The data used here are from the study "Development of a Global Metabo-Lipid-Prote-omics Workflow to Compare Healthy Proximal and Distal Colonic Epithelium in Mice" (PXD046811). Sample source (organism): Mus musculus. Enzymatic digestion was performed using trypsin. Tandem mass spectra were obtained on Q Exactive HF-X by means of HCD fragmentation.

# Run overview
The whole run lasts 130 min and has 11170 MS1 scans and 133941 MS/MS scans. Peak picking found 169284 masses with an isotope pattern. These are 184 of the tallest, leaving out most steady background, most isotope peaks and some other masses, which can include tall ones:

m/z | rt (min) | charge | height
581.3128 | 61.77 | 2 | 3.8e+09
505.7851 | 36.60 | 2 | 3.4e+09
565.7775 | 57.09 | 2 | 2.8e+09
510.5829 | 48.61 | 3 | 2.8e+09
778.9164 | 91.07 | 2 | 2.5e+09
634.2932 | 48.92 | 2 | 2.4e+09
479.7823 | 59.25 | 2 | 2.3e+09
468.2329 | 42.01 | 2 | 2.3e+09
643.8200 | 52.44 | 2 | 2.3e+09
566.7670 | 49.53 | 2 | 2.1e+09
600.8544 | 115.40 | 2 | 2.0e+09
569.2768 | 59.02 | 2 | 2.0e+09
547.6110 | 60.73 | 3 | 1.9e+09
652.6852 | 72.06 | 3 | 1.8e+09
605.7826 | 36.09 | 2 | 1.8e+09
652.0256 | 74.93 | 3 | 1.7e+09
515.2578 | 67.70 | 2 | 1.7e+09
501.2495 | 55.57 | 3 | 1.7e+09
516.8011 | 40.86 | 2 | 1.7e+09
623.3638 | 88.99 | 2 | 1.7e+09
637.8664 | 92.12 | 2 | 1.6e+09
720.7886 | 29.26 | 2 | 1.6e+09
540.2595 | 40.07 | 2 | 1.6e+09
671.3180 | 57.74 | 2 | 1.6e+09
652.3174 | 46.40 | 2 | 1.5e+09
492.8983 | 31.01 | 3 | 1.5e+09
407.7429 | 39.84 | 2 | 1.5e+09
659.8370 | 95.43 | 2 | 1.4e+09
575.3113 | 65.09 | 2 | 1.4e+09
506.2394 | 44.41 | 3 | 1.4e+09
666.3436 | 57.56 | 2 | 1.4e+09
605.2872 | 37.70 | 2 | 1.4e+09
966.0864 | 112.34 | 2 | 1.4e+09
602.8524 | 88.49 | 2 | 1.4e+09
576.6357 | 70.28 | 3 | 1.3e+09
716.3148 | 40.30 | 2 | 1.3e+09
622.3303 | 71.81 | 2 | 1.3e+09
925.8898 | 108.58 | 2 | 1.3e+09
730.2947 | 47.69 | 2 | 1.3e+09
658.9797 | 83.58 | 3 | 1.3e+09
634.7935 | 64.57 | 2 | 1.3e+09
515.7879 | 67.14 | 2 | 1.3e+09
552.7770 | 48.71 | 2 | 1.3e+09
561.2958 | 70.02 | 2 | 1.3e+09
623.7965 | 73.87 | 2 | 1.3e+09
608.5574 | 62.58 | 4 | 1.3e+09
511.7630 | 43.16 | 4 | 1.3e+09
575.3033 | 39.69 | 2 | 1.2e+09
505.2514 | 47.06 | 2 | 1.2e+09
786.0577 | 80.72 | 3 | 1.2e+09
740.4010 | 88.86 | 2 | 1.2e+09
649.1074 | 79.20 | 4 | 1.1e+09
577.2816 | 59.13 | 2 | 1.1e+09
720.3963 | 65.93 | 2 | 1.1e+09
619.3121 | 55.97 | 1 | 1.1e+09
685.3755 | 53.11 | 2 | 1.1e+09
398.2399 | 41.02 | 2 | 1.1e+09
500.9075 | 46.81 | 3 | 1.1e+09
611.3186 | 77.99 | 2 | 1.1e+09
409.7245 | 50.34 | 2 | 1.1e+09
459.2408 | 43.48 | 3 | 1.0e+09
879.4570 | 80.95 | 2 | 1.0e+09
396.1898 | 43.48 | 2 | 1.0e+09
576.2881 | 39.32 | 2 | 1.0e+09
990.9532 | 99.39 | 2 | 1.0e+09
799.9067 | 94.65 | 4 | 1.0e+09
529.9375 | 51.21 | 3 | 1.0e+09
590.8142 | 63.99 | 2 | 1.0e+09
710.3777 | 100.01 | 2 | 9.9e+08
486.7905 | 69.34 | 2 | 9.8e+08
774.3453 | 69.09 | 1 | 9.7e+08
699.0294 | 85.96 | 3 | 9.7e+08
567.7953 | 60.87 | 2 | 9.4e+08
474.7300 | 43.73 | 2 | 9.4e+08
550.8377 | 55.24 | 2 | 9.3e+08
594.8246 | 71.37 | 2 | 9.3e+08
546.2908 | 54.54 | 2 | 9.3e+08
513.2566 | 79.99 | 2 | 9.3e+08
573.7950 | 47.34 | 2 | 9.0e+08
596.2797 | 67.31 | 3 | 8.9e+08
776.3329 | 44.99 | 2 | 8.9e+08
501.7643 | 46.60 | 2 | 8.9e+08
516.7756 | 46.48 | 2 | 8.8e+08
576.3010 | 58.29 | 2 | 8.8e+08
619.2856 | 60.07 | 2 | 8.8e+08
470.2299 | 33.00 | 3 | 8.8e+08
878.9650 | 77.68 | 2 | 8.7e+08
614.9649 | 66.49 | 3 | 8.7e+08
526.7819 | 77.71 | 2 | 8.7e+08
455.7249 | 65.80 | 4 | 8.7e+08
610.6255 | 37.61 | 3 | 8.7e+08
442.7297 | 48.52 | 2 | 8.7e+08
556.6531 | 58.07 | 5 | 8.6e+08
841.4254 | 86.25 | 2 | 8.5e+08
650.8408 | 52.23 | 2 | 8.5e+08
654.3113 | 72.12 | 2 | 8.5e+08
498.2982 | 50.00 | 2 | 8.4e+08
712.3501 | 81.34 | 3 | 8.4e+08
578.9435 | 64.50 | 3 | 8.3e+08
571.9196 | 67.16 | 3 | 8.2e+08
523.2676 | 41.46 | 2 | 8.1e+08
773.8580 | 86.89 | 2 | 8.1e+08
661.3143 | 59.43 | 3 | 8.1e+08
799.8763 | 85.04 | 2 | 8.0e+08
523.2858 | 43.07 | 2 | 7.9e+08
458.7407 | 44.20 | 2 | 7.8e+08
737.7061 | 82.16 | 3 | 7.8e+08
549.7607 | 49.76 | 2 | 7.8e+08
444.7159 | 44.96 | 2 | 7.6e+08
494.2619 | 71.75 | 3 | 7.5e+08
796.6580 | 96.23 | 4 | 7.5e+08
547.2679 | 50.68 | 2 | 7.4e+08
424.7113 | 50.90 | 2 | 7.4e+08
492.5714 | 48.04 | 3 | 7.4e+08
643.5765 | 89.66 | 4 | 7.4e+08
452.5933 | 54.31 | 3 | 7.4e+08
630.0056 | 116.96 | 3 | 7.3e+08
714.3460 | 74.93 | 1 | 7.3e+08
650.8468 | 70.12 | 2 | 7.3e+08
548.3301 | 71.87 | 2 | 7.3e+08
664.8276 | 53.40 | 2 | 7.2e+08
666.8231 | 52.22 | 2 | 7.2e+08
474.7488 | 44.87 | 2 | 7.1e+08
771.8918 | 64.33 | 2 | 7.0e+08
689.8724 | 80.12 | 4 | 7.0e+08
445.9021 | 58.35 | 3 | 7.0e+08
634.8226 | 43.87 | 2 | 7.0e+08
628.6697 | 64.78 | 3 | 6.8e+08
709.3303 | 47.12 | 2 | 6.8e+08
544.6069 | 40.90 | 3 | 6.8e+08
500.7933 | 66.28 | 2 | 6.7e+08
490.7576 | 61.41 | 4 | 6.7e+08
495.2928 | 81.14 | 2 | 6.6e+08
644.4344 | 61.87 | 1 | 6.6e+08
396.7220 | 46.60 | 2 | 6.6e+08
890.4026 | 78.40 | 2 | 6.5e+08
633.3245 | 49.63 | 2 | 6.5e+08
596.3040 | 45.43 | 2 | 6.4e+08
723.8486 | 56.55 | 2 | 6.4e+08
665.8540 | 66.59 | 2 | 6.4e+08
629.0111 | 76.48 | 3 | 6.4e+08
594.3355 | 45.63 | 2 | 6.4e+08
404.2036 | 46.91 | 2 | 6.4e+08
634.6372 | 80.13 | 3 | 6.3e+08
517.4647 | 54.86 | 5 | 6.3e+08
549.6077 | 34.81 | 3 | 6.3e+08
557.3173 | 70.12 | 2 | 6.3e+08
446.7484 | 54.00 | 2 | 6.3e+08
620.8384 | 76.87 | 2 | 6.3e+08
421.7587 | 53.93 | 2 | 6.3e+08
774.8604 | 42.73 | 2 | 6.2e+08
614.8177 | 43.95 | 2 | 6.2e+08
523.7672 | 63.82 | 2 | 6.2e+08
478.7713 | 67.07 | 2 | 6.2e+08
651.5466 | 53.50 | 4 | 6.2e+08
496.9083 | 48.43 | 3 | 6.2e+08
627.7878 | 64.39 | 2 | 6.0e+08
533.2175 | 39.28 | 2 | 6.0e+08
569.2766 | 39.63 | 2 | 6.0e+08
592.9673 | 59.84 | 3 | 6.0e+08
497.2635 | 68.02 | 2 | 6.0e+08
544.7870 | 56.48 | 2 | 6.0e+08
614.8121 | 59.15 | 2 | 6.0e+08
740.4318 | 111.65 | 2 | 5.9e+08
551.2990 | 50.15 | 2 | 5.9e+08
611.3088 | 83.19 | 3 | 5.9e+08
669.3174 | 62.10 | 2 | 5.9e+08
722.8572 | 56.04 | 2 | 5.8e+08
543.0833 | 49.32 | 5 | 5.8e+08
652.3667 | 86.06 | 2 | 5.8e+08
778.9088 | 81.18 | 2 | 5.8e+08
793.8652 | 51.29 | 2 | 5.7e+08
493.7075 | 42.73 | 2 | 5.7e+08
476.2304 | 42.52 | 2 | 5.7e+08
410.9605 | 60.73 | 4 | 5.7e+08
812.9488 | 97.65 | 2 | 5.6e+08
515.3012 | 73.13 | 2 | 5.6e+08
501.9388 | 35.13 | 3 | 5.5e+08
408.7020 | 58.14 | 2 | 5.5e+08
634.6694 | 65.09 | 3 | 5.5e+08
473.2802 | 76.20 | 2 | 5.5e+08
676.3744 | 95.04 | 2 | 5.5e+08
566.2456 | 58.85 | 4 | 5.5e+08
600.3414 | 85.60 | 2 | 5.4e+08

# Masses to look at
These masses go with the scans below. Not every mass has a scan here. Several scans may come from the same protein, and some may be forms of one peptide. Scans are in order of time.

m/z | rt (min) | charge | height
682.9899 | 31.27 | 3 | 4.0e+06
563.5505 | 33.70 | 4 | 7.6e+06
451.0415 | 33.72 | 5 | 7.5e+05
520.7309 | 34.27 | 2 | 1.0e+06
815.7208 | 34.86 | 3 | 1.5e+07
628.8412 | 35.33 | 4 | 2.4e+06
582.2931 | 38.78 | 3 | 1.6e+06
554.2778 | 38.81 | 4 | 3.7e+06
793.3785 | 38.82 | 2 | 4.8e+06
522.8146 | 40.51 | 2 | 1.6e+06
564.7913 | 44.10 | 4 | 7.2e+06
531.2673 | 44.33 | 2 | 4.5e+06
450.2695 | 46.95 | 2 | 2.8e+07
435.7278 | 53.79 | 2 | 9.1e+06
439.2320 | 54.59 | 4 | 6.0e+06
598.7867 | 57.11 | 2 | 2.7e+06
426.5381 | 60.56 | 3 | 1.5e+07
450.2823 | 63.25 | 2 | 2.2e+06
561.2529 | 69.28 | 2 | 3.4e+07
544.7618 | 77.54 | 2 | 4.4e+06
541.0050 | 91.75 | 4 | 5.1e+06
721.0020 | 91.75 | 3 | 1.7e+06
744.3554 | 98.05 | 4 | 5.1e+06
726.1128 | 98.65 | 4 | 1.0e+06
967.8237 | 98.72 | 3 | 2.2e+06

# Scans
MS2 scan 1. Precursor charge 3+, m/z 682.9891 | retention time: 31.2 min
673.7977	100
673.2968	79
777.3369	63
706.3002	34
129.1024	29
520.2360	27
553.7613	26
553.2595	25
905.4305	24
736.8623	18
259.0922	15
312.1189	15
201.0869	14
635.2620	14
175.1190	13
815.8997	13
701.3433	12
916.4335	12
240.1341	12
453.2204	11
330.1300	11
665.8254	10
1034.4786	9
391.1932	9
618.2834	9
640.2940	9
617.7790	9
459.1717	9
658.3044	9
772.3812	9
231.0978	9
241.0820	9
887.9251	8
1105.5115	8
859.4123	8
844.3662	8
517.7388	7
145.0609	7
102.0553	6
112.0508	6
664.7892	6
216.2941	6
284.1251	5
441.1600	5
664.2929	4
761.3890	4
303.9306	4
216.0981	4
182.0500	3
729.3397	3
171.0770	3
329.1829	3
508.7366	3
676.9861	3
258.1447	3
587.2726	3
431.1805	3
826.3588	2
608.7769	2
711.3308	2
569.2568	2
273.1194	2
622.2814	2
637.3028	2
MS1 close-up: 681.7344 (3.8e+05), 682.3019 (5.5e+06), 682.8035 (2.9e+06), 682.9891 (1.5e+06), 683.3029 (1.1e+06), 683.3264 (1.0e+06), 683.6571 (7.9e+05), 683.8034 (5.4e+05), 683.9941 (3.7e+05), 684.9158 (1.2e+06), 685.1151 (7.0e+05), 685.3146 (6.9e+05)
Match: SGAGGSSAAAGSRPGDGGSLGSGAR - 0.90
Peak annotations:
- 736.86: y17^2+
- 175.12: y1
- 815.90: y19^2+
- 701.34: y16^2+
- 916.43: y22^2+
- 665.83: y15^2+
- 772.38: y18^2+
- 887.93: y21^2+
- 859.41: y20^2+
- 145.06: b2
- 761.39: y9
- 216.10: b3
- 676.99: parent-H2O^3+
- 273.12: b4

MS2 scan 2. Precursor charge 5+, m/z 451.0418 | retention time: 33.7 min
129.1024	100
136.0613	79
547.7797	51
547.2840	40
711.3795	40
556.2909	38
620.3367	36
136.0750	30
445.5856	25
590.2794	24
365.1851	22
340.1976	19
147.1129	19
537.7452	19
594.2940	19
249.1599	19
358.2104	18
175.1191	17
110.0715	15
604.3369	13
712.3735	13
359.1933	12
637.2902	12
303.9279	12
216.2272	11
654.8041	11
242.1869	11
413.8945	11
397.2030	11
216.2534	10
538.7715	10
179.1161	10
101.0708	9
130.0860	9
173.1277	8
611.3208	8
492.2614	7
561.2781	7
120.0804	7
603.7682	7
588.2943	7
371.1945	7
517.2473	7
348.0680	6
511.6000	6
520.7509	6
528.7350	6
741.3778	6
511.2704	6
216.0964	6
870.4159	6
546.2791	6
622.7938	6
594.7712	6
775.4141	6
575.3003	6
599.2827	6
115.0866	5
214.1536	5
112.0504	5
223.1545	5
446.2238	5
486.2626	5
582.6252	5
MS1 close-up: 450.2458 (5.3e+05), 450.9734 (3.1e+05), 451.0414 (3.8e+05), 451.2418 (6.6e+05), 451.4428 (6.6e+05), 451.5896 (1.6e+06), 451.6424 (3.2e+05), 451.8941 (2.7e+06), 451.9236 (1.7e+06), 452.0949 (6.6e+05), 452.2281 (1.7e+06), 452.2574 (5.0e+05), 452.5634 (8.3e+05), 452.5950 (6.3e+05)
Match: KAASLGSSQPSRPHVGEAATATK - 0.90
Peak annotations:
- 129.10: y1-H2O
- 711.38: y14^2+
- 340.20: b4-H2O
- 147.11: y1
- 594.29: y18^3+
- 358.21: b4
- 110.07: imm(H)
- 101.07: imm(Q)
- 130.09: y1-NH3
- 611.32: b19^3+
- 546.28: y16^3+
- 775.41: y15^2+
- 575.30: y17^3+

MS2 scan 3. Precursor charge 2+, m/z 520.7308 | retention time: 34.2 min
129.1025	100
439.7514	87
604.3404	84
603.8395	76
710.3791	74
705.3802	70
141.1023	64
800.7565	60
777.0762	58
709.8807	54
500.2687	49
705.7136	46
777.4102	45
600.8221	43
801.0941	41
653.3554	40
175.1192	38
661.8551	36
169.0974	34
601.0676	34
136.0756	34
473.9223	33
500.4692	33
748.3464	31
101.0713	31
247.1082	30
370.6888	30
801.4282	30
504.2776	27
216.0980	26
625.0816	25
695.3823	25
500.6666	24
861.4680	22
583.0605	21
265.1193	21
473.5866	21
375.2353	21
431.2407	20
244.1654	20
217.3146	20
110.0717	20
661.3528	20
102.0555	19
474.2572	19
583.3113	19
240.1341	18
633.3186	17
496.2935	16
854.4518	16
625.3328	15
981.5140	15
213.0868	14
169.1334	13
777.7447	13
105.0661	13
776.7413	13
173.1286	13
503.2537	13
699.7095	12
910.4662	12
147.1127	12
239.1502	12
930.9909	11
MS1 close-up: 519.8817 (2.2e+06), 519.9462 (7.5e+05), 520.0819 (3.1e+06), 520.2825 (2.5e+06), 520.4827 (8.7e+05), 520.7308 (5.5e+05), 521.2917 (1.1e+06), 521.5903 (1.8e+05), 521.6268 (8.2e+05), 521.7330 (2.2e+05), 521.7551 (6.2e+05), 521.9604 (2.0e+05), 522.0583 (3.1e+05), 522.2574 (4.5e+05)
Match: EYDEETVR - 0.90
Peak annotations:
- 175.12: y1
- 136.08: imm(Y)
- 748.35: y6
- 504.28: y4
- 265.12: a2
- 375.24: y3
- 102.06: a1
- 633.32: y5

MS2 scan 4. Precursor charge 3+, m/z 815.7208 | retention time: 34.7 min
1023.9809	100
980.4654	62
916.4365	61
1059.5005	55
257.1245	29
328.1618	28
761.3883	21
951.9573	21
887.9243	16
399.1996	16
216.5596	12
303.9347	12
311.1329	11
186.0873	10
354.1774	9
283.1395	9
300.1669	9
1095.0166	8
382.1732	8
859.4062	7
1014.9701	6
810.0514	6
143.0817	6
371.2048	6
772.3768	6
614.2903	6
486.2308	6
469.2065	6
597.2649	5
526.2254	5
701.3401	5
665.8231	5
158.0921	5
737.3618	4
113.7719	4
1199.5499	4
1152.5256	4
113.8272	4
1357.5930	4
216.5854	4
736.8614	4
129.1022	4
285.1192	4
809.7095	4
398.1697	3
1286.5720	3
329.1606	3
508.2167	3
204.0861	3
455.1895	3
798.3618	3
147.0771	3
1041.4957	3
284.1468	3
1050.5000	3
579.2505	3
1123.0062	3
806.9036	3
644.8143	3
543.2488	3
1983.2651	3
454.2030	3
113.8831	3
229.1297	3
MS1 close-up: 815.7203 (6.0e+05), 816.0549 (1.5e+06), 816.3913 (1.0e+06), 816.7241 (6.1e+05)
Compared with scan 1, the neutral mass is about 398.20 Da heavier. Shared peaks include that scan's y9, y15^2+, y16^2+, y17^2+, y18^2+, y20^2+, y21^2+ and y22^2+. Moved by the same mass: scan 1's b2 to 543.25 (b7 here), b3 to 614.29 (b8 here).
Match: AANAASGAGGSSAAAGSRPGDGGSLGSGAR - 0.90
Peak annotations:
- 1023.98: y25^2+
- 980.47: y24^2+
- 916.44: y22^2+
- 1059.50: y26^2+
- 257.12: b3
- 328.16: b4
- 761.39: y9
- 951.96: y23^2+
- 887.92: y21^2+
- 399.20: b5
- 311.13: b4-NH3
- 186.09: int AN
- 300.17: a4
- 1095.02: y27^2+
- 382.17: b5-NH3
- 859.41: y20^2+
- 1014.97: y25-H2O^2+
- 810.05: parent-NH3^3+
- 143.08: b2
- 371.20: a5
- 772.38: y18^2+
- 614.29: b8
- 486.23: b6
- 469.21: b6-NH3
- 597.26: b8-NH3
- 526.23: b7-NH3
- 701.34: y16^2+
- 665.82: y15^2+
- 158.09: y1-NH3
- 737.36: y17^2+ M+1
- 736.86: y17^2+
- 809.71: parent-H2O^3+
- 1050.50: y26-H2O^2+
- 543.25: b7
- 229.13: a3

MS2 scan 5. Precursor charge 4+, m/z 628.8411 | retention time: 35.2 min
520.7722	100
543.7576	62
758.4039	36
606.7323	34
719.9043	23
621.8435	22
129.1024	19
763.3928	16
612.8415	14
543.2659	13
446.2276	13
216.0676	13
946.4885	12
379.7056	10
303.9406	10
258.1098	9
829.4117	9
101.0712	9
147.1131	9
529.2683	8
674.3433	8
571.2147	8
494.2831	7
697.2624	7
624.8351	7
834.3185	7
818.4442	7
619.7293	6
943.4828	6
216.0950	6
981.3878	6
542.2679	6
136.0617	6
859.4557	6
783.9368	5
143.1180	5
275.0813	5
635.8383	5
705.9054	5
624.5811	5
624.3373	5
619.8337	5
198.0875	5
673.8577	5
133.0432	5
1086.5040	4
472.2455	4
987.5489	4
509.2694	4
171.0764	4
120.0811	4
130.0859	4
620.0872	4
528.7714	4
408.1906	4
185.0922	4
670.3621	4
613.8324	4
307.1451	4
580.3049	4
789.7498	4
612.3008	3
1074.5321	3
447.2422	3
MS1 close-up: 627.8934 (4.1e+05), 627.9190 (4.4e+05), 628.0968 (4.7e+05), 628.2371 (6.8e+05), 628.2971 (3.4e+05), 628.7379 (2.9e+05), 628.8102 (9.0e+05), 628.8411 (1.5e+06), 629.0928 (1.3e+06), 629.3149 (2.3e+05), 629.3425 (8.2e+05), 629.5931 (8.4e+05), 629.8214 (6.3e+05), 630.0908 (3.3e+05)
Match: KKEQKPFTPASPVQSTPSKPSDK - 0.90
Peak annotations:
- 758.40: y7
- 719.90: b13^2+
- 621.84: b11^2+
- 129.10: b2^2+
- 763.39: y15^2+
- 612.84: b11-H2O^2+
- 446.23: y4
- 946.49: y9
- 379.71: y7^2+
- 101.07: imm(Q)
- 147.11: y1
- 529.27: y10-NH3^2+
- 494.28: b8^2+
- 624.84: parent-NH3^4+ M+1
- 818.44: b15-H2O^2+
- 859.46: y8
- 783.94: b14^2+
- 635.84: y12^2+
- 624.58: parent-NH3^4+
- 624.34: parent-H2O^4+
- 987.55: b8
- 509.27: y15^3+
- 120.08: imm(F)
- 130.09: y1-NH3
- 528.77: y10-H2O^2+
- 670.36: b12^2+
- 580.30: int PASPVQ
- 612.30: int PSKPSD
- 1074.53: y10
- 447.24: b12^3+

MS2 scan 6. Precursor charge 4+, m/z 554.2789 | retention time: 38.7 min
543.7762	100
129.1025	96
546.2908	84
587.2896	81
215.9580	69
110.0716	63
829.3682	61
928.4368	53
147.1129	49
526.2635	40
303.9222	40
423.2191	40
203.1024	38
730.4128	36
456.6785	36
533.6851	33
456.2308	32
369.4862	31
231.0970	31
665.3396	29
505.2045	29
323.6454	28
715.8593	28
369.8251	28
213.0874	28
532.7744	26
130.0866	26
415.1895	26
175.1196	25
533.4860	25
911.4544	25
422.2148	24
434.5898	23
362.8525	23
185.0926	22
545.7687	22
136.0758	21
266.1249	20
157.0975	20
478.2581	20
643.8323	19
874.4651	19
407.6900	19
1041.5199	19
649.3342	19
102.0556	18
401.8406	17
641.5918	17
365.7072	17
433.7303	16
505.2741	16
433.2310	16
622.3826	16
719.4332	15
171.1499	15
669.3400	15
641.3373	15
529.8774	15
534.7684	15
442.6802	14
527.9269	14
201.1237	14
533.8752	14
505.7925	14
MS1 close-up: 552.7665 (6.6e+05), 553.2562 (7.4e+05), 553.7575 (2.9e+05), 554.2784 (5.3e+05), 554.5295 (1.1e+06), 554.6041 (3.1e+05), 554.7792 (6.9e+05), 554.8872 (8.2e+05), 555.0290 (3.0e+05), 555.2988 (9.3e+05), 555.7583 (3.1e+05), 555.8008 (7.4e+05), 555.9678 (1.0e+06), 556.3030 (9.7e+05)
Match: SPERTEEVLSPDGSPSKSPSK - 0.90
Peak annotations:
- 543.78: y11^2+
- 129.10: y1-H2O
- 587.29: y12^2+
- 829.37: b7
- 928.44: b8
- 147.11: y1
- 730.41: y7
- 130.09: y1-NH3
- 415.19: b7^2+
- 362.85: y11^3+
- 185.09: b2
- 157.10: a2
- 643.83: y13^2+
- 874.47: y9
- 1041.52: b9
- 102.06: imm(E)
- 365.71: y7^2+
- 534.77: y11-H2O^2+

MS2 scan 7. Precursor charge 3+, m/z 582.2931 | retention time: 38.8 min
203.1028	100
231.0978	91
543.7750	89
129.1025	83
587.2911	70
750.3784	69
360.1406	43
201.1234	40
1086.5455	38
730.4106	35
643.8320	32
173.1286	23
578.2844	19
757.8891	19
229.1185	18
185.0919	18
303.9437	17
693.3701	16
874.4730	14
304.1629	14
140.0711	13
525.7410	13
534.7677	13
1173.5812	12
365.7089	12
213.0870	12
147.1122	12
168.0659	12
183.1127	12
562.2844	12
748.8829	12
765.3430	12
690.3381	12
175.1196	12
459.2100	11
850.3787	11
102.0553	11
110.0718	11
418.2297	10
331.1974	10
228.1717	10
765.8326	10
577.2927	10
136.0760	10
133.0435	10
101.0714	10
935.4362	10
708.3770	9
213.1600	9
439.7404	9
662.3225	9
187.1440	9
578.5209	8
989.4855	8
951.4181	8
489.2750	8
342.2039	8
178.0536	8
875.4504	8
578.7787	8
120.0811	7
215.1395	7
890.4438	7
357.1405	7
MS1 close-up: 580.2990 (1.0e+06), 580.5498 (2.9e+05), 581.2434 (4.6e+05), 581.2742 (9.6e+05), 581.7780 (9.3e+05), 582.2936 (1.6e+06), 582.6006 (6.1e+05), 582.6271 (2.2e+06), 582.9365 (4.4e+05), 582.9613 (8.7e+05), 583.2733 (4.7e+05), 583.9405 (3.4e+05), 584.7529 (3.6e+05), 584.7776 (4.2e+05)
Relative to scan 6, this peptide measures about 469.23 Da lighter. Recurring here: scan 6's y1, y7, y7^2+, y9, y11^2+, y12^2+ and y13^2+. Shifted by that mass: that scan's b7 to 360.14 (b3 here), b8 to 459.21 (b4 here).
Match: TEEVLSPDGSPSKSPSK - 0.99
Peak annotations:
- 203.10: a2
- 231.10: b2
- 543.78: y11^2+
- 129.10: y1-H2O
- 587.29: y12^2+
- 360.14: b3
- 201.12: int LS
- 1086.55: y11
- 730.41: y7
- 643.83: y13^2+
- 173.13: int LS-CO
- 578.28: y12-H2O^2+
- 757.89: y15^2+
- 229.12: int EV
- 185.09: int SP
- 693.37: y14^2+
- 874.47: y9
- 534.77: y11-H2O^2+
- 1173.58: y12
- 365.71: y7^2+
- 213.09: b2-H2O
- 147.11: y1
- 183.11: int LS-H2O
- 748.88: y15-H2O^2+
- 459.21: b4
- 102.06: imm(E)
- 418.23: y4
- 331.20: y3
- 213.16: int VL
- 989.49: y10
- 342.20: int EVL
- 578.78: y12-NH3^2+
- 357.14: int SPDG

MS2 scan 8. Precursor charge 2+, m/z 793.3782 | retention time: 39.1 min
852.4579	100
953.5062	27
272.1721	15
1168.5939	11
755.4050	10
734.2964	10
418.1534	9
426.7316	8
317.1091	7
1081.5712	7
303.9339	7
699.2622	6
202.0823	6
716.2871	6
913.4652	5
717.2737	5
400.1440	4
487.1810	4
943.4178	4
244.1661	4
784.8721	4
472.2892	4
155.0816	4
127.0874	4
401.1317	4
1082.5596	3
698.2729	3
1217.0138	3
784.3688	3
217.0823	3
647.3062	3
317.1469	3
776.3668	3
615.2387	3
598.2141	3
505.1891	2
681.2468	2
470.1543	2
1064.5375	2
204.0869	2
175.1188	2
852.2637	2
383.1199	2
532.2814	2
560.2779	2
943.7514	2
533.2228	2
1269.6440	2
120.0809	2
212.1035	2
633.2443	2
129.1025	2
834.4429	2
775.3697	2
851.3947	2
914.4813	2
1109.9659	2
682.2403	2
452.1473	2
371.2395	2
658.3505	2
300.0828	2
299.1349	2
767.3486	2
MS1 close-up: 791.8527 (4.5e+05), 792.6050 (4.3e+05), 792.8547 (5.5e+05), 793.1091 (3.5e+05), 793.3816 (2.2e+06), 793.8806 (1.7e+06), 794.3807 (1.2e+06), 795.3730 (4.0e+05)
Match: SNDTSQTPPGETVPR - 0.99
Peak annotations:
- 852.46: y8
- 953.51: y9
- 272.17: y2
- 1168.59: y11
- 755.41: y7
- 734.30: b7
- 418.15: b4
- 426.73: y8^2+
- 317.11: b3
- 1081.57: y10
- 202.08: b2
- 716.29: b7-H2O
- 717.27: b7-NH3
- 400.14: b4-H2O
- 487.18: b5-H2O
- 784.87: parent-H2O^2+ M+1
- 472.29: y4
- 155.08: int PG
- 127.09: int PG-CO
- 401.13: b4-NH3
- 784.37: parent-H2O^2+
- 217.08: int DT
- 317.15: int TSQ
- 615.24: b6-H2O
- 505.19: b5
- 1064.54: y10-NH3
- 175.12: y1
- 532.28: y10-H2O^2+
- 1269.64: y12
- 633.24: b6
- 834.44: y8-H2O
- 371.24: y3
- 658.35: y6
- 300.08: b3-NH3
- 299.13: int TSQ-H2O

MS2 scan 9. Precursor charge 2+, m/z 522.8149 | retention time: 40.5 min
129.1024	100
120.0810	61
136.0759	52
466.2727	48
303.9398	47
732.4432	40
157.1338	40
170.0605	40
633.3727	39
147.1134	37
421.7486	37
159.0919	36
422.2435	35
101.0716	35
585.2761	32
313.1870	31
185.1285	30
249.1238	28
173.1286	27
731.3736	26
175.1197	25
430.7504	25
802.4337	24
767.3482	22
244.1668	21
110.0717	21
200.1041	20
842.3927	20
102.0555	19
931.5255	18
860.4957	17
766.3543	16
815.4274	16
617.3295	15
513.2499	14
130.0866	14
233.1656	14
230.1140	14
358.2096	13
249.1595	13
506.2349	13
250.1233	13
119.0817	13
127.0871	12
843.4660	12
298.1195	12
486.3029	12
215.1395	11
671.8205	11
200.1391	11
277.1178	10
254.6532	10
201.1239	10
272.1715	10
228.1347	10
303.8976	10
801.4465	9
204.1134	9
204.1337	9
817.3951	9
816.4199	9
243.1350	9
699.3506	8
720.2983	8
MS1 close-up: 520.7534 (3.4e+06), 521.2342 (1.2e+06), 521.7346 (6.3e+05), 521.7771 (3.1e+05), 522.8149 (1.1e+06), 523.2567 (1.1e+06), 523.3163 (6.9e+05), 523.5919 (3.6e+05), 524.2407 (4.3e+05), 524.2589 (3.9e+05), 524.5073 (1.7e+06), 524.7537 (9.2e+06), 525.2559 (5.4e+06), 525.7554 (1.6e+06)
Match: IAQVFKNPK - 0.99
Peak annotations:
- 129.10: y1-H2O
- 120.08: imm(F)
- 466.27: y8^2+
- 732.44: y6
- 157.13: a2
- 633.37: y5
- 147.11: y1
- 422.24: y7-NH3^2+
- 101.07: imm(Q)
- 313.19: b3
- 185.13: b2
- 430.75: y7^2+
- 244.17: y2
- 931.53: y8
- 860.50: y7
- 130.09: y1-NH3
- 358.21: y3
- 843.47: y7-NH3
- 486.30: y4
- 801.45: b7

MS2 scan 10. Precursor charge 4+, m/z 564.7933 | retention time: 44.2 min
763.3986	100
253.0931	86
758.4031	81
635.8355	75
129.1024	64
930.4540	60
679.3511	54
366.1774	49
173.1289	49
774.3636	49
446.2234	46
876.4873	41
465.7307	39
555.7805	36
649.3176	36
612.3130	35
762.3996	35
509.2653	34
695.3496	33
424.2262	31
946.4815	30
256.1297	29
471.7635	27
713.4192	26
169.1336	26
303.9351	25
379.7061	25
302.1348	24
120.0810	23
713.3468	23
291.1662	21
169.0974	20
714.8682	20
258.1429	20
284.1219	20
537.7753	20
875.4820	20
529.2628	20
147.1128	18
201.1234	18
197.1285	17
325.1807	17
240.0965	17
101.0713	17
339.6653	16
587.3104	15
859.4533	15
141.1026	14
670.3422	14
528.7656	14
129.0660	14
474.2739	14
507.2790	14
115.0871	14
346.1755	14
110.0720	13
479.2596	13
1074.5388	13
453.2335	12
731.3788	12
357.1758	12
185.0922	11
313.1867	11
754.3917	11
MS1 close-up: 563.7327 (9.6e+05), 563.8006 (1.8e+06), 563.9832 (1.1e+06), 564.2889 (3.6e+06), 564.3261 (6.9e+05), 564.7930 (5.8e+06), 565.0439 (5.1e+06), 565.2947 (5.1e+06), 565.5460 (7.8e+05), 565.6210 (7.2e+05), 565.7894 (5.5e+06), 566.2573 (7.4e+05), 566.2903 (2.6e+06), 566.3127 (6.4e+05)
Relative to scan 5, the neutral mass is about 256.19 Da lighter. The peaks in common include scan 5's y7, y7^2+, y8, y9, y10, y12^2+, y15^2+ and y15^3+.
Match: EQKPFTPASPVQSTPSKPSDK - 0.99
Peak annotations:
- 763.40: y15^2+
- 758.40: y7
- 635.84: y12^2+
- 129.10: y1-H2O
- 679.35: y13^2+
- 446.22: y4
- 612.31: b5-H2O
- 509.27: y15^3+
- 424.23: y12^3+
- 946.48: y9
- 256.13: int PAS
- 169.13: int PV-CO
- 379.71: y7^2+
- 120.08: imm(F)
- 169.10: int PA
- 714.87: y14^2+
- 537.78: y10^2+
- 529.26: y10-NH3^2+
- 147.11: y1
- 197.13: int PV
- 240.10: b2-H2O
- 101.07: imm(Q)
- 587.31: y11^2+
- 859.45: y8
- 141.10: int PA-CO
- 670.34: y13-H2O^2+
- 528.77: y10-H2O^2+
- 474.27: int KPFT
- 346.18: int PFT
- 1074.54: y10
- 453.23: y13^3+
- 731.38: b6
- 357.18: int TPAS
- 185.09: b3-NH3^2+
- 313.19: int PSK
- 754.39: y15-H2O^2+

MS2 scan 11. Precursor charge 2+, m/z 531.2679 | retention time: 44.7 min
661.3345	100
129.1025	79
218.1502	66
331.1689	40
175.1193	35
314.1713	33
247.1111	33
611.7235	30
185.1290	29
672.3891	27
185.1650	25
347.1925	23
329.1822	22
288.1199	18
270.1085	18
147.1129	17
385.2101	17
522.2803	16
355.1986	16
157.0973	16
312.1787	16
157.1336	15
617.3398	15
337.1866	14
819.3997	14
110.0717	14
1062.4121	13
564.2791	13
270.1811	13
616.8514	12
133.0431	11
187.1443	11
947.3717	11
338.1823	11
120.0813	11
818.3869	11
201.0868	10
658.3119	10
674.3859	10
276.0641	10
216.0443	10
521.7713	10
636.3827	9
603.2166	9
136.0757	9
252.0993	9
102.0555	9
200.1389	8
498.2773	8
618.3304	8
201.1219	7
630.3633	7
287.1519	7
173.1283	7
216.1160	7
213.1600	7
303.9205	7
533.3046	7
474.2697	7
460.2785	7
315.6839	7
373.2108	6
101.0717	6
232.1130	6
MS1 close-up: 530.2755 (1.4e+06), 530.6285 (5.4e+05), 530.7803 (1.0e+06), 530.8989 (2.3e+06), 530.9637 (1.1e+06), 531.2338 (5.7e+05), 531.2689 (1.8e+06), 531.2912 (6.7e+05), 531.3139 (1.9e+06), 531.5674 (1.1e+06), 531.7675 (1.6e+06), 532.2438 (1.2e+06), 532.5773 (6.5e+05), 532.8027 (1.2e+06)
Match: EGTIPPEYR - 0.99
Peak annotations:
- 661.33: y5
- 331.17: y5^2+
- 175.12: y1
- 288.12: b3
- 270.11: b3-H2O
- 564.28: y4
- 338.18: y2
- 136.08: imm(Y)
- 102.06: a1

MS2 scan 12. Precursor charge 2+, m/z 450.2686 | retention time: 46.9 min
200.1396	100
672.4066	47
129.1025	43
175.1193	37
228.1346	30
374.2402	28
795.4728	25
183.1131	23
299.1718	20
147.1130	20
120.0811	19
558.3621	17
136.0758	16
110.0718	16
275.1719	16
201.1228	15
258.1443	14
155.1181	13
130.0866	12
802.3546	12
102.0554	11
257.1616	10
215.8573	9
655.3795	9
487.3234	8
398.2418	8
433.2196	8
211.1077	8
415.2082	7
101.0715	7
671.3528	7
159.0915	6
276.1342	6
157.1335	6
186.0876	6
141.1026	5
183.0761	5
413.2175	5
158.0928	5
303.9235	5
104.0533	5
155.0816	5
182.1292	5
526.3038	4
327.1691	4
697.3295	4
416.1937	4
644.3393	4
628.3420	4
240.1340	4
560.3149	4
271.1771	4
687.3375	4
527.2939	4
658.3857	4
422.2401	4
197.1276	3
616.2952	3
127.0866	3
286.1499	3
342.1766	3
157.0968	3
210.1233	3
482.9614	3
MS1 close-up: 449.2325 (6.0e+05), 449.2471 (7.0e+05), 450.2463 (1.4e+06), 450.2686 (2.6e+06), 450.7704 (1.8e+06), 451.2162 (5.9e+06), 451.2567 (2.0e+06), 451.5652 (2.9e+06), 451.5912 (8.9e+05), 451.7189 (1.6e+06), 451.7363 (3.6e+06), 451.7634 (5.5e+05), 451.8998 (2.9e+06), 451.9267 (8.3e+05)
Match: NLNAIVQK - 0.99
Peak annotations:
- 200.14: a2
- 672.41: y6
- 129.10: y1-H2O
- 228.13: b2
- 374.24: y3
- 299.17: int LNA
- 147.11: y1
- 558.36: y5
- 275.17: y2
- 258.14: y2-NH3
- 130.09: y1-NH3
- 257.16: y2-H2O
- 655.38: y6-NH3
- 487.32: y4
- 398.24: int NAIV
- 211.11: b2-NH3
- 101.07: imm(Q)
- 186.09: int NA
- 413.22: b4
- 158.09: int NA-CO
- 526.30: b5
- 342.18: b3
- 210.12: b2-H2O

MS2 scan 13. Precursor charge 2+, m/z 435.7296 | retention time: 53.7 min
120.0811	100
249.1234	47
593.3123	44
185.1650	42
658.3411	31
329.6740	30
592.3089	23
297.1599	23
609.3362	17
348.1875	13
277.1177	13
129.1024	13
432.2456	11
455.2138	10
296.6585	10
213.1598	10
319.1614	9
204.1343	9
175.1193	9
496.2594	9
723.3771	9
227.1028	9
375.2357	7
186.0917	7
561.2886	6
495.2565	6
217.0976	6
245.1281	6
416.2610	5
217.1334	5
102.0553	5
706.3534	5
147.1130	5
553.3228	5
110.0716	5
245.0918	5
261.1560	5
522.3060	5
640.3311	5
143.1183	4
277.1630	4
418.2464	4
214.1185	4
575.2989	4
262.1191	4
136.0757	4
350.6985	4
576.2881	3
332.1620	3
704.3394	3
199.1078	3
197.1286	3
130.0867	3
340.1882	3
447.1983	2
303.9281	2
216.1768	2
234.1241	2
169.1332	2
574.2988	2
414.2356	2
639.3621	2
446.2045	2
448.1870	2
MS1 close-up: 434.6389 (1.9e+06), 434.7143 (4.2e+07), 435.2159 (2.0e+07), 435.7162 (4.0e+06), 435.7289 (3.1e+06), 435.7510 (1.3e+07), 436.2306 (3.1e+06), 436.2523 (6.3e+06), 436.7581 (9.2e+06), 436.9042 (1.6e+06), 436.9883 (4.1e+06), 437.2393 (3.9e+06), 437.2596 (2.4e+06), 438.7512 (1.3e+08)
Match: FNSFTVR - 0.99
Peak annotations:
- 120.08: imm(F)
- 592.31: y5-NH3
- 609.34: y5
- 296.66: y5-NH3^2+
- 175.12: y1
- 723.38: y6
- 375.24: y3
- 706.35: y6-NH3
- 245.09: b2-NH3
- 522.31: y4
- 262.12: b2
- 234.12: a2

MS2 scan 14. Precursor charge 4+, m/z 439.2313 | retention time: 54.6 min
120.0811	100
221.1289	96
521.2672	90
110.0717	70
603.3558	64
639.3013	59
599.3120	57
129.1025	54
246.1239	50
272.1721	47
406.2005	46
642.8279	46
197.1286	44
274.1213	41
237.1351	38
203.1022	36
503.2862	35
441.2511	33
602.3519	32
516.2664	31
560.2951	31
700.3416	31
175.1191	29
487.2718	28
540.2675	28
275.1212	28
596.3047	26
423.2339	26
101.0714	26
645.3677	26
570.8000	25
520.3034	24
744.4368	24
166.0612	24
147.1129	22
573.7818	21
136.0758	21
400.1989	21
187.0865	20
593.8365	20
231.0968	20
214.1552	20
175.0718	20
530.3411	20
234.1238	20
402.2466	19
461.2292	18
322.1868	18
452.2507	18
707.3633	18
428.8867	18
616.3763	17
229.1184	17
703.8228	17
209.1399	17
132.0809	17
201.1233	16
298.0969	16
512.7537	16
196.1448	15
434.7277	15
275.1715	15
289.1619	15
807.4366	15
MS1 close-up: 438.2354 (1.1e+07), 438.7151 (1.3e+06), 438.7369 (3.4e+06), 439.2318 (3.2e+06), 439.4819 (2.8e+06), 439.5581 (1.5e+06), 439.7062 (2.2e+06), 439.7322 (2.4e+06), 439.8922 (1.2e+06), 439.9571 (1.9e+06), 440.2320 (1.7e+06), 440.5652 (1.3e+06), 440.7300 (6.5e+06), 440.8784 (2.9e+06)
Match: QLLDSGVC[Carbamidomethyl]HVDKLNR - 0.99
Peak annotations:
- 521.27: y8^2+
- 110.07: imm(H)
- 599.31: y10^2+
- 642.83: y11^2+
- 441.25: y7^2+
- 700.34: y12^2+
- 175.12: y1
- 540.27: b5-NH3
- 596.30: b6-H2O
- 101.07: a1
- 645.37: y5
- 570.80: y9^2+
- 744.44: y6
- 214.16: a2
- 530.34: y4
- 402.25: y3
- 452.25: b4-H2O
- 428.89: y11^3+
- 512.75: y8-NH3^2+
- 434.73: parent-H2O^4+
- 289.16: y2

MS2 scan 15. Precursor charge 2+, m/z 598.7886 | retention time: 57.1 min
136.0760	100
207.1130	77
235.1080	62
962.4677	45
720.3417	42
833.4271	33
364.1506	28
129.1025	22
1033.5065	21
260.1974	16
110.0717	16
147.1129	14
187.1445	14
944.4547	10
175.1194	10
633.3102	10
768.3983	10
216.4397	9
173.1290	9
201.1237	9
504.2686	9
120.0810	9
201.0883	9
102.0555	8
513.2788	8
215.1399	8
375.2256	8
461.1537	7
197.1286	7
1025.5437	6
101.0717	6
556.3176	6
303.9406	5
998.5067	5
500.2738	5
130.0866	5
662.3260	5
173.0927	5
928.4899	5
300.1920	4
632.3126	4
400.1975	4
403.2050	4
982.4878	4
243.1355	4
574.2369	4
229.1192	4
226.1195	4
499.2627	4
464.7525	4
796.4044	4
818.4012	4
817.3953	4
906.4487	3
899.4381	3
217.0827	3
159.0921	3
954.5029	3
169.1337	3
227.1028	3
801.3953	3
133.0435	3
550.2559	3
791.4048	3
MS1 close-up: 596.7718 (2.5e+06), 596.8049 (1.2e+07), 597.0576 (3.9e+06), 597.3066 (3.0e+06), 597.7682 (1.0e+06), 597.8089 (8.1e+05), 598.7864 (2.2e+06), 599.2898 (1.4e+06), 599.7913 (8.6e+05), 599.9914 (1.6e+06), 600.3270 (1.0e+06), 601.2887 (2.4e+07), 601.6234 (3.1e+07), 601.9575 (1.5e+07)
Match: YAELSEEDLK - 0.99
Peak annotations:
- 136.08: imm(Y)
- 207.11: a2
- 235.11: b2
- 962.47: y8
- 720.34: y6
- 833.43: y7
- 364.15: b3
- 129.10: y1-H2O
- 1033.51: y9
- 260.20: y2
- 147.11: y1
- 944.45: y8-H2O
- 633.31: y5
- 173.13: int LS-CO
- 201.12: int LS
- 504.27: y4
- 201.09: int AE
- 102.06: imm(E)
- 215.14: int EL-CO
- 375.23: y3
- 461.15: int SEED
- 130.09: y1-NH3
- 173.09: int AE-CO
- 243.14: int EL
- 229.12: int DL
- 217.08: int SE

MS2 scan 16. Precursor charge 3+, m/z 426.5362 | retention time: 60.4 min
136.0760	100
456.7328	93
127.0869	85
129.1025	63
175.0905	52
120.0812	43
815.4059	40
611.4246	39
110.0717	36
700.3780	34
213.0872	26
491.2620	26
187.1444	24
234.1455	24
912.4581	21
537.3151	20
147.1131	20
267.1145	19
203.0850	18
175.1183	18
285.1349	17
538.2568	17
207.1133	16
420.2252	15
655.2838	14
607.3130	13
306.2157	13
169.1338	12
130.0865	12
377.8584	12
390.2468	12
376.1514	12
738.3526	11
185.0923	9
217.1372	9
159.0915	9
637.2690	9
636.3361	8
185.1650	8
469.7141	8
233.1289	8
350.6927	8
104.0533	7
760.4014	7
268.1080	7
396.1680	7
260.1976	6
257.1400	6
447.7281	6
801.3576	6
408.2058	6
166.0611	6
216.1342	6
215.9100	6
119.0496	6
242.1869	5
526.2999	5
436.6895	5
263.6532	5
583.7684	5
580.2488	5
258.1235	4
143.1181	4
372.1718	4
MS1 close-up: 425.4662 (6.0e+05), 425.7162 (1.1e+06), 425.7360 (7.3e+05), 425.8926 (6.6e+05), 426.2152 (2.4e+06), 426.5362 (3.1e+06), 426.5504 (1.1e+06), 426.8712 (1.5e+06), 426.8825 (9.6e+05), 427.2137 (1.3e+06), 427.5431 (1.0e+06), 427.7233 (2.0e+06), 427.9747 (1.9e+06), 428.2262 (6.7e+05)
Match: AMYPDYFSKR - 0.99
Peak annotations:
- 136.08: imm(Y)
- 456.73: y7^2+
- 175.09: a2
- 120.08: imm(F)
- 815.41: y6
- 700.38: y5
- 213.09: int PD
- 912.46: y7
- 537.32: y4
- 203.09: b2
- 175.12: y1
- 390.25: y3
- 376.15: int YPD
- 185.09: int PD-CO
- 350.69: y5^2+
- 104.05: imm(M)
- 447.73: y7-H2O^2+
- 408.21: y6^2+
- 216.13: int SK

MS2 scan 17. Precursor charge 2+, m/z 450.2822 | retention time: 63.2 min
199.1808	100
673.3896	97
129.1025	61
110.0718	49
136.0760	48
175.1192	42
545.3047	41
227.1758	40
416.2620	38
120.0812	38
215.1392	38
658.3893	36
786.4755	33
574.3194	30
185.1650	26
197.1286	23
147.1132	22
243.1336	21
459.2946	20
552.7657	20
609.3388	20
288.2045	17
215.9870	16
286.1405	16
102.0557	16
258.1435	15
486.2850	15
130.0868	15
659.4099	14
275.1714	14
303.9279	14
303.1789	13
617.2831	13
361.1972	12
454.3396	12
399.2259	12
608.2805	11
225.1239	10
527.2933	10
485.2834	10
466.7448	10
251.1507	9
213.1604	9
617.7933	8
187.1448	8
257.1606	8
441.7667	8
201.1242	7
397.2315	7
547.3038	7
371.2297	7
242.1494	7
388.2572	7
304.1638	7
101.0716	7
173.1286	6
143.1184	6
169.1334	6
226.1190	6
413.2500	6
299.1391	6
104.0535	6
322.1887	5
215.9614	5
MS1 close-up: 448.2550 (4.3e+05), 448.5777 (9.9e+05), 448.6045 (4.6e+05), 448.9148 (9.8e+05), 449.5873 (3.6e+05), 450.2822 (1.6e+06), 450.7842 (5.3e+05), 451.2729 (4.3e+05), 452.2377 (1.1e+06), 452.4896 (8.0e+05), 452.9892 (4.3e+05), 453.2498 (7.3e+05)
Match: ILVDALQK - 0.99
Peak annotations:
- 199.18: a2
- 673.39: y6
- 129.10: y1-H2O
- 227.18: b2
- 786.48: y7
- 574.32: y5
- 147.11: y1
- 459.29: y4
- 286.14: int VDA
- 258.14: y2-NH3
- 130.09: y1-NH3
- 275.17: y2
- 399.23: int LVDA
- 257.16: y2-H2O
- 441.77: parent-NH3^2+
- 371.23: y3-NH3
- 388.26: y3
- 101.07: imm(Q)

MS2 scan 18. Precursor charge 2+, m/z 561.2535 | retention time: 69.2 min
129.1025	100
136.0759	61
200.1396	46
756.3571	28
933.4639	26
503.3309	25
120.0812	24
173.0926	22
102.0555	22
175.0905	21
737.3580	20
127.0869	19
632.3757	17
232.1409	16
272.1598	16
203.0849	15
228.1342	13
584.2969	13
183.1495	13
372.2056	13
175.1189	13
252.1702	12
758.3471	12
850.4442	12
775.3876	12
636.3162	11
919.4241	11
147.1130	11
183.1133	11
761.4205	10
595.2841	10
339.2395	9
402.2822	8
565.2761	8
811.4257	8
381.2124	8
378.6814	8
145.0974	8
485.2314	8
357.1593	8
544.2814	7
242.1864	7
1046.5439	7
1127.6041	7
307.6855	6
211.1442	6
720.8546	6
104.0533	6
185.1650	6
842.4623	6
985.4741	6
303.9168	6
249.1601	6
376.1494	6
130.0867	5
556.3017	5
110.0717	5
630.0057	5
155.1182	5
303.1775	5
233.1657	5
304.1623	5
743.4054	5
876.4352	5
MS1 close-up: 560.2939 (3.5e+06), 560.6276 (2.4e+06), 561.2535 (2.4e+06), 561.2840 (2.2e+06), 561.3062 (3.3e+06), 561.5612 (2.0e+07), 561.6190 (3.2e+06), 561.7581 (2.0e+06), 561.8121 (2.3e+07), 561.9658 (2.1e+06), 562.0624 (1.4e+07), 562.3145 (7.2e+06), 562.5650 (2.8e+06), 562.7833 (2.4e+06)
Against scan 16, this peptide measures about 156.09 Da lighter. Recurring here: that scan's b2. Shifted by that mass, divided by the ion's charge: that scan's y4 to 381.21 (y3 here), y5 to 544.28 (y4 here), y7 to 756.36 (y6 here), y7^2+ to 378.68 (y6^2+ here).
Match: AMYPDYFSK - 0.99
Peak annotations:
- 129.10: y1-H2O
- 136.08: imm(Y)
- 756.36: y6
- 120.08: imm(F)
- 175.09: a2
- 203.08: b2
- 919.42: y7
- 147.11: y1
- 381.21: y3
- 378.68: y6^2+
- 544.28: y4
- 104.05: imm(M)
- 376.15: int YPD
- 130.09: y1-NH3

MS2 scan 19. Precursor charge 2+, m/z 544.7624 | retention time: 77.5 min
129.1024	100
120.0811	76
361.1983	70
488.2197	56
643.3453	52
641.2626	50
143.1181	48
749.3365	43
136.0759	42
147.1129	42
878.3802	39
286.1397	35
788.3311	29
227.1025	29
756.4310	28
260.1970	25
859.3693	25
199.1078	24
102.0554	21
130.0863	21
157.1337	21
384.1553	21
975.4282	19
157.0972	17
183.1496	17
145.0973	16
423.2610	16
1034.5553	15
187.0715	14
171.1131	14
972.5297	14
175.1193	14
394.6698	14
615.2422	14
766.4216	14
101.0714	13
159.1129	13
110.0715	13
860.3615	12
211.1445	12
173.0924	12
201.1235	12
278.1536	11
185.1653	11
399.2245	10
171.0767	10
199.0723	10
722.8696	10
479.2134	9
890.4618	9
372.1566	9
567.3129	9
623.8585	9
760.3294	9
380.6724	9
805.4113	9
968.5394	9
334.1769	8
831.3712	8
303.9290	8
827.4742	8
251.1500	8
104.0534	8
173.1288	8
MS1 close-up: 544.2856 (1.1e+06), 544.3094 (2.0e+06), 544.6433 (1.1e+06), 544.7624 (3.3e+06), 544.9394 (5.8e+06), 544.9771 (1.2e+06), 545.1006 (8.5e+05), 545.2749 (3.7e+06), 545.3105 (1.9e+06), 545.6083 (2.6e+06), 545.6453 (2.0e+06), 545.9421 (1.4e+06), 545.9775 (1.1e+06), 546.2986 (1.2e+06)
Match: LPESWDWR - 0.98
Peak annotations:
- 361.20: y2
- 488.22: y7^2+
- 749.34: y5
- 878.38: y6
- 102.06: imm(E)
- 975.43: y7
- 183.15: a2
- 175.12: y1
- 615.24: int PESWD
- 860.36: y6-H2O
- 211.14: b2
- 479.21: y7-H2O^2+

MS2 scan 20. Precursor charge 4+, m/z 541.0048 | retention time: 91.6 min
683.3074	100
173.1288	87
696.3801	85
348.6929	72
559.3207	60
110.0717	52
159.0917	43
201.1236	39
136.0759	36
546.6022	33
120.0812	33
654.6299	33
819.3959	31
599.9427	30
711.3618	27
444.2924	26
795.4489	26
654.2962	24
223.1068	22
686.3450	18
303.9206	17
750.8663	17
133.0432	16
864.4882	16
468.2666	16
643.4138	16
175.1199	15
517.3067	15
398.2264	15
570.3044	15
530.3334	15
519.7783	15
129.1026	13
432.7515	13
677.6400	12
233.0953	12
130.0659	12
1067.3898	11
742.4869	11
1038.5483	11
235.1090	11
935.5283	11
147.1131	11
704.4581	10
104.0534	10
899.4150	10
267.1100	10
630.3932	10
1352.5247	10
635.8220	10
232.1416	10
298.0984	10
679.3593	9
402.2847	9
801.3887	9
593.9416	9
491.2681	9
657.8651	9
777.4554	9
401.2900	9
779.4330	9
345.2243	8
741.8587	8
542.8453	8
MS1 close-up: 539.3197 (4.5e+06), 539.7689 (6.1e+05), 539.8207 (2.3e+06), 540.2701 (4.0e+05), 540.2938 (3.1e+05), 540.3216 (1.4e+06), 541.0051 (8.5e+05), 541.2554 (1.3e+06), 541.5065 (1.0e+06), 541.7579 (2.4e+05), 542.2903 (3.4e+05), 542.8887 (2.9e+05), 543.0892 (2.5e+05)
Match: ISYC[Carbamidomethyl]HETMTGWVHDVLGR - 0.99
Peak annotations:
- 683.31: y17^3+
- 173.13: a2
- 696.38: y6
- 348.69: y6^2+
- 559.32: y5
- 110.07: imm(H)
- 159.09: imm(W)
- 201.12: b2
- 136.08: imm(Y)
- 546.60: y14^3+
- 654.63: y16^3+ M+1
- 819.40: y14^2+
- 599.94: y15^3+
- 444.29: y4
- 795.45: y7
- 654.30: y16^3+
- 686.35: y12^2+
- 750.87: y13^2+
- 133.04: imm(C(cam))
- 175.12: y1
- 398.23: y7^2+
- 570.30: y10^2+
- 519.78: y9^2+
- 233.10: int TM
- 1038.55: y9
- 104.05: imm(M)
- 899.42: y15^2+
- 267.11: int HE
- 635.82: y11^2+
- 232.14: y2
- 298.10: int C[Carbamidomethyl]H
- 679.36: y6-NH3
- 491.27: y8^2+
- 345.22: y3
- 741.86: y13-H2O^2+

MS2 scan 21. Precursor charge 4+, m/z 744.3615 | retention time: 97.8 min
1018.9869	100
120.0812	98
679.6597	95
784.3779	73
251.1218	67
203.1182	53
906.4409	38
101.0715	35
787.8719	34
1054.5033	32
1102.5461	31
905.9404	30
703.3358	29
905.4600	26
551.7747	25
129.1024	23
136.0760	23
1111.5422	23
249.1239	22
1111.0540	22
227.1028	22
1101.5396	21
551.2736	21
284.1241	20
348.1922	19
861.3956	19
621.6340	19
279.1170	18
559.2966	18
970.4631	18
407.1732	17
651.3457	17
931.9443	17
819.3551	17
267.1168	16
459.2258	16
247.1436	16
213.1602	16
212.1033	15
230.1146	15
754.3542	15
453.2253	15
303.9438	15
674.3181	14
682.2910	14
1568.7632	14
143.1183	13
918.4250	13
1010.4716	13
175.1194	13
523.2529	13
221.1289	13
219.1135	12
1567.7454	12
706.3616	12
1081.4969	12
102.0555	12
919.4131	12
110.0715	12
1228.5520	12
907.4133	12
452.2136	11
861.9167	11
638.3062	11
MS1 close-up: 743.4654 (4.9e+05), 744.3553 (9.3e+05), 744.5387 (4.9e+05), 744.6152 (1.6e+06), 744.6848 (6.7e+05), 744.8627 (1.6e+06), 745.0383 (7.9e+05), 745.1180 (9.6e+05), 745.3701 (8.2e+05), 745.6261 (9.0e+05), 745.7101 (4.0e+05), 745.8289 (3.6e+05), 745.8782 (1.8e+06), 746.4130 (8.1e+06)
Match: FMQTFVLAPEGSVPNKFYVHNDMFR - 0.90
Peak annotations:
- 1018.99: y17^2+
- 120.08: imm(F)
- 679.66: y17^3+
- 784.38: y12^2+
- 251.12: a2
- 906.44: y15^2+ M+1
- 101.07: imm(Q)
- 1054.50: y18^2+
- 1102.55: y19-NH3^2+
- 905.94: y15^2+
- 703.34: y18^3+
- 136.08: imm(Y)
- 249.12: int TF
- 1111.05: y19^2+
- 227.10: int PE
- 284.12: int PEG
- 348.19: int TFV
- 279.12: b2
- 970.46: y16^2+
- 407.17: b3
- 819.36: y6
- 247.14: int FV
- 213.16: int VL
- 212.10: int PN
- 230.11: int QT
- 754.35: b6
- 453.23: y3
- 682.29: y5
- 918.43: y7
- 1010.47: y17-NH3^2+
- 175.12: y1
- 523.25: y12^3+
- 221.13: int TF-CO
- 1567.75: y12
- 1081.50: y8
- 102.06: imm(E)
- 110.07: imm(H)
- 1228.55: y9

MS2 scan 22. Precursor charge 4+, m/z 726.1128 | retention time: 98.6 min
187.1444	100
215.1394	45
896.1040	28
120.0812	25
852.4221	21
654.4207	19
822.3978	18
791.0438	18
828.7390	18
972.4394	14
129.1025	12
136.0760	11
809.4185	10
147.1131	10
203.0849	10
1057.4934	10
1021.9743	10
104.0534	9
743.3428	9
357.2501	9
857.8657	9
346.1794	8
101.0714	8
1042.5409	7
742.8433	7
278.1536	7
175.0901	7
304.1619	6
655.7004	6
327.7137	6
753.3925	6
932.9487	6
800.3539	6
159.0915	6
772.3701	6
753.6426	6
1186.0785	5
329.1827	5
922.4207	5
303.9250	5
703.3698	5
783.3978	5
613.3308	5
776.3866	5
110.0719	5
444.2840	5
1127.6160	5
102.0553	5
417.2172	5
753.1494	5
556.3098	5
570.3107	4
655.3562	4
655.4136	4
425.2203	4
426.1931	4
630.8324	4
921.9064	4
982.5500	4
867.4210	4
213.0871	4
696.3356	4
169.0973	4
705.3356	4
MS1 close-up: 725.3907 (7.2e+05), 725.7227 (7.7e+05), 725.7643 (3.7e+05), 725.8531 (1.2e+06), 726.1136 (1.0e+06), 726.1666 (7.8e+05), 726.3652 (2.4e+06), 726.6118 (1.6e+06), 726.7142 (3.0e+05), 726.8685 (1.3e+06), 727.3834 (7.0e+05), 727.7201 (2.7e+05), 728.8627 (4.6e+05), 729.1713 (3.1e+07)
Match: HKSDVEIPATVTAFSFEDDSAPLSPLK - 0.90
Peak annotations:
- 120.08: imm(F)
- 654.42: y6
- 129.10: y1-H2O
- 809.42: b7
- 147.11: y1
- 357.25: y3
- 1042.54: y10
- 327.71: y6^2+
- 783.40: b15-H2O^2+
- 110.07: imm(H)
- 444.28: y4
- 102.06: imm(E)
- 630.83: b12-H2O^2+
- 696.34: b6

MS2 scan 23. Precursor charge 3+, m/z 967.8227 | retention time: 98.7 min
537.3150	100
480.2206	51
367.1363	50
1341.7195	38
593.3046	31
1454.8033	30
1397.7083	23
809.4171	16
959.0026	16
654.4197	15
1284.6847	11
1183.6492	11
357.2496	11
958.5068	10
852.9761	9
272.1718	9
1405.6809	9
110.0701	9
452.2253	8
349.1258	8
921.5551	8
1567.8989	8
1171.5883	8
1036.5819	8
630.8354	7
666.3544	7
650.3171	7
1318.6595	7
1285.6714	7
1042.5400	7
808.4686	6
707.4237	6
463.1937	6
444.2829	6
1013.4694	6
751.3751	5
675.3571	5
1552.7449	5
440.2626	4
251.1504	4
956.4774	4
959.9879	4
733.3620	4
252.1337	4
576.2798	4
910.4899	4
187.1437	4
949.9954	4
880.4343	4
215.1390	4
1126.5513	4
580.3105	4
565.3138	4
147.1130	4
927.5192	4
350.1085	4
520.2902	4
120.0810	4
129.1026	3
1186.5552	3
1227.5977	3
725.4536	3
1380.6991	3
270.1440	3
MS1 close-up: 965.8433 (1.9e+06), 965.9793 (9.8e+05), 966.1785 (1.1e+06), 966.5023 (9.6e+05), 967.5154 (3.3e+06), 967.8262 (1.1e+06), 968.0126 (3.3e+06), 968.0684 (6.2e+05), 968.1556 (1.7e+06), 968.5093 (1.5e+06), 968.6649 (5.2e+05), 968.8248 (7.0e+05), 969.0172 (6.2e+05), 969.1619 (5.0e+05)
The same neutral mass as scan 22, in a different charge state and at about the same time. Shared peaks include scan 22's b7, y1, y3, y4, y6 and y10.
Match: HKSDVEIPATVTAFSFEDDSAPLSPLK - 0.90
Peak annotations:
- 809.42: b7
- 654.42: y6
- 357.25: y3
- 1405.68: y13
- 110.07: imm(H)
- 1171.59: y11
- 630.84: b12-H2O^2+
- 666.35: b13-H2O^2+
- 1318.66: y12
- 1042.54: y10
- 444.28: y4
- 675.36: b13^2+
- 1552.74: y14
- 910.49: y9-NH3
- 580.31: b11-H2O^2+
- 147.11: y1
- 927.52: y9
- 120.08: imm(F)
- 129.10: y1-H2O
- 725.45: y7
Likely co-fragmented peptide: DNHLLGTFDLTGIPPAPR, 2+, precursor 967.51. Ions: y2 272.17, b3 367.14, y4 440.26, b4 480.22, y5 537.32, b5 593.30, y7 707.42, b7 751.38, y8 808.47, y9 921.56, b9 1013.47, y10 1036.58, b10 1126.55, y11 1183.65, b11 1227.60, y13 1341.72, b13 1397.71, y14 1454.80

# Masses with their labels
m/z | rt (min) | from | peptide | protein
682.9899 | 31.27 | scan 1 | SGAGGSSAAAGSRPGDGGSLGSGAR | Cdv3
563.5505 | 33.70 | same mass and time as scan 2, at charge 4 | KAASLGSSQPSRPHVGEAATATK | Cast
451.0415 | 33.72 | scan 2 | KAASLGSSQPSRPHVGEAATATK | Cast
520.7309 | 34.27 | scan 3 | EYDEETVR | Nadk2
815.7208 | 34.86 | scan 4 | AANAASGAGGSSAAAGSRPGDGGSLGSGAR | Cdv3
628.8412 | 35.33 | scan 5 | KKEQKPFTPASPVQSTPSKPSDK | Cast
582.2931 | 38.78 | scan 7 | TEEVLSPDGSPSKSPSK | Add3
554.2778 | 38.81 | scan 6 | SPERTEEVLSPDGSPSKSPSK | Add3
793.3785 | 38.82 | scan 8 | SNDTSQTPPGETVPR | Cast
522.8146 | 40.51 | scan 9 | IAQVFKNPK | Ctrb1
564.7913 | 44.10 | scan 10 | EQKPFTPASPVQSTPSKPSDK | Cast
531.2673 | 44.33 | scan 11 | EGTIPPEYR | Cast
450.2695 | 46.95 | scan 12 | NLNAIVQK | Coro1a
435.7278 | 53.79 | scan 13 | FNSFTVR | Ctrb1
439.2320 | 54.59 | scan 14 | QLLDSGVC[Carbamidomethyl]HVDKLNR | Kank2
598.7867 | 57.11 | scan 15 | YAELSEEDLK | Nadk2
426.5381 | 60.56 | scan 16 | AMYPDYFSKR | Ndufb9
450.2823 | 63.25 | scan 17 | ILVDALQK | Atp6ap2
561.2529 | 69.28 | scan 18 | AMYPDYFSK | Ndufb9
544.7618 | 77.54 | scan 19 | LPESWDWR | Ctsc
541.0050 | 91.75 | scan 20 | ISYC[Carbamidomethyl]HETMTGWVHDVLGR | Ctsc
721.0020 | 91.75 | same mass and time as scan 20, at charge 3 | ISYC[Carbamidomethyl]HETMTGWVHDVLGR | Ctsc
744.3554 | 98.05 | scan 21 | FMQTFVLAPEGSVPNKFYVHNDMFR | G3bp2
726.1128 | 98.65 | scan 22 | HKSDVEIPATVTAFSFEDDSAPLSPLK | Add3
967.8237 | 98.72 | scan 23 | HKSDVEIPATVTAFSFEDDSAPLSPLK | Add3

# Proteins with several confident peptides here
- Scans 1 and 4: 2 peptides of Protein CDV3 (Cdv3, Q4VAA2). These scans cover residues 28-57 of its 281 residues.
- Scans 2, 5, 8, 10 and 11: 5 peptides of Calpastatin (Cast, P51125). These scans cover residues 48-70, 209-231, 279-287 and 473-487 of its 788 residues.
- Scans 3 and 15: 2 peptides of NAD kinase 2, mitochondrial (Nadk2, Q8C5H8). These scans cover residues 77-86 and 131-138 of its 452 residues.
- Scans 6, 7, 22 and 23: 3 peptides of Gamma-adducin (Add3, Q9QYB5). These scans cover residues 400-426 and 664-684 of its 706 residues.
- Scans 9 and 13: 2 peptides of Chymotrypsinogen B (Ctrb1, Q9CR35). These scans cover residues 103-118 of its 263 residues.
- Scans 16 and 18: 2 peptides of NADH dehydrogenase [ubiquinone] 1 beta subcomplex subunit 9 (Ndufb9, Q9CQJ8). These scans cover residues 113-122 of its 179 residues.
- Scans 19 and 20: 2 peptides of Dipeptidyl peptidase 1 (Ctsc, P97821). These scans cover residues 115-132 and 230-237 of its 462 residues.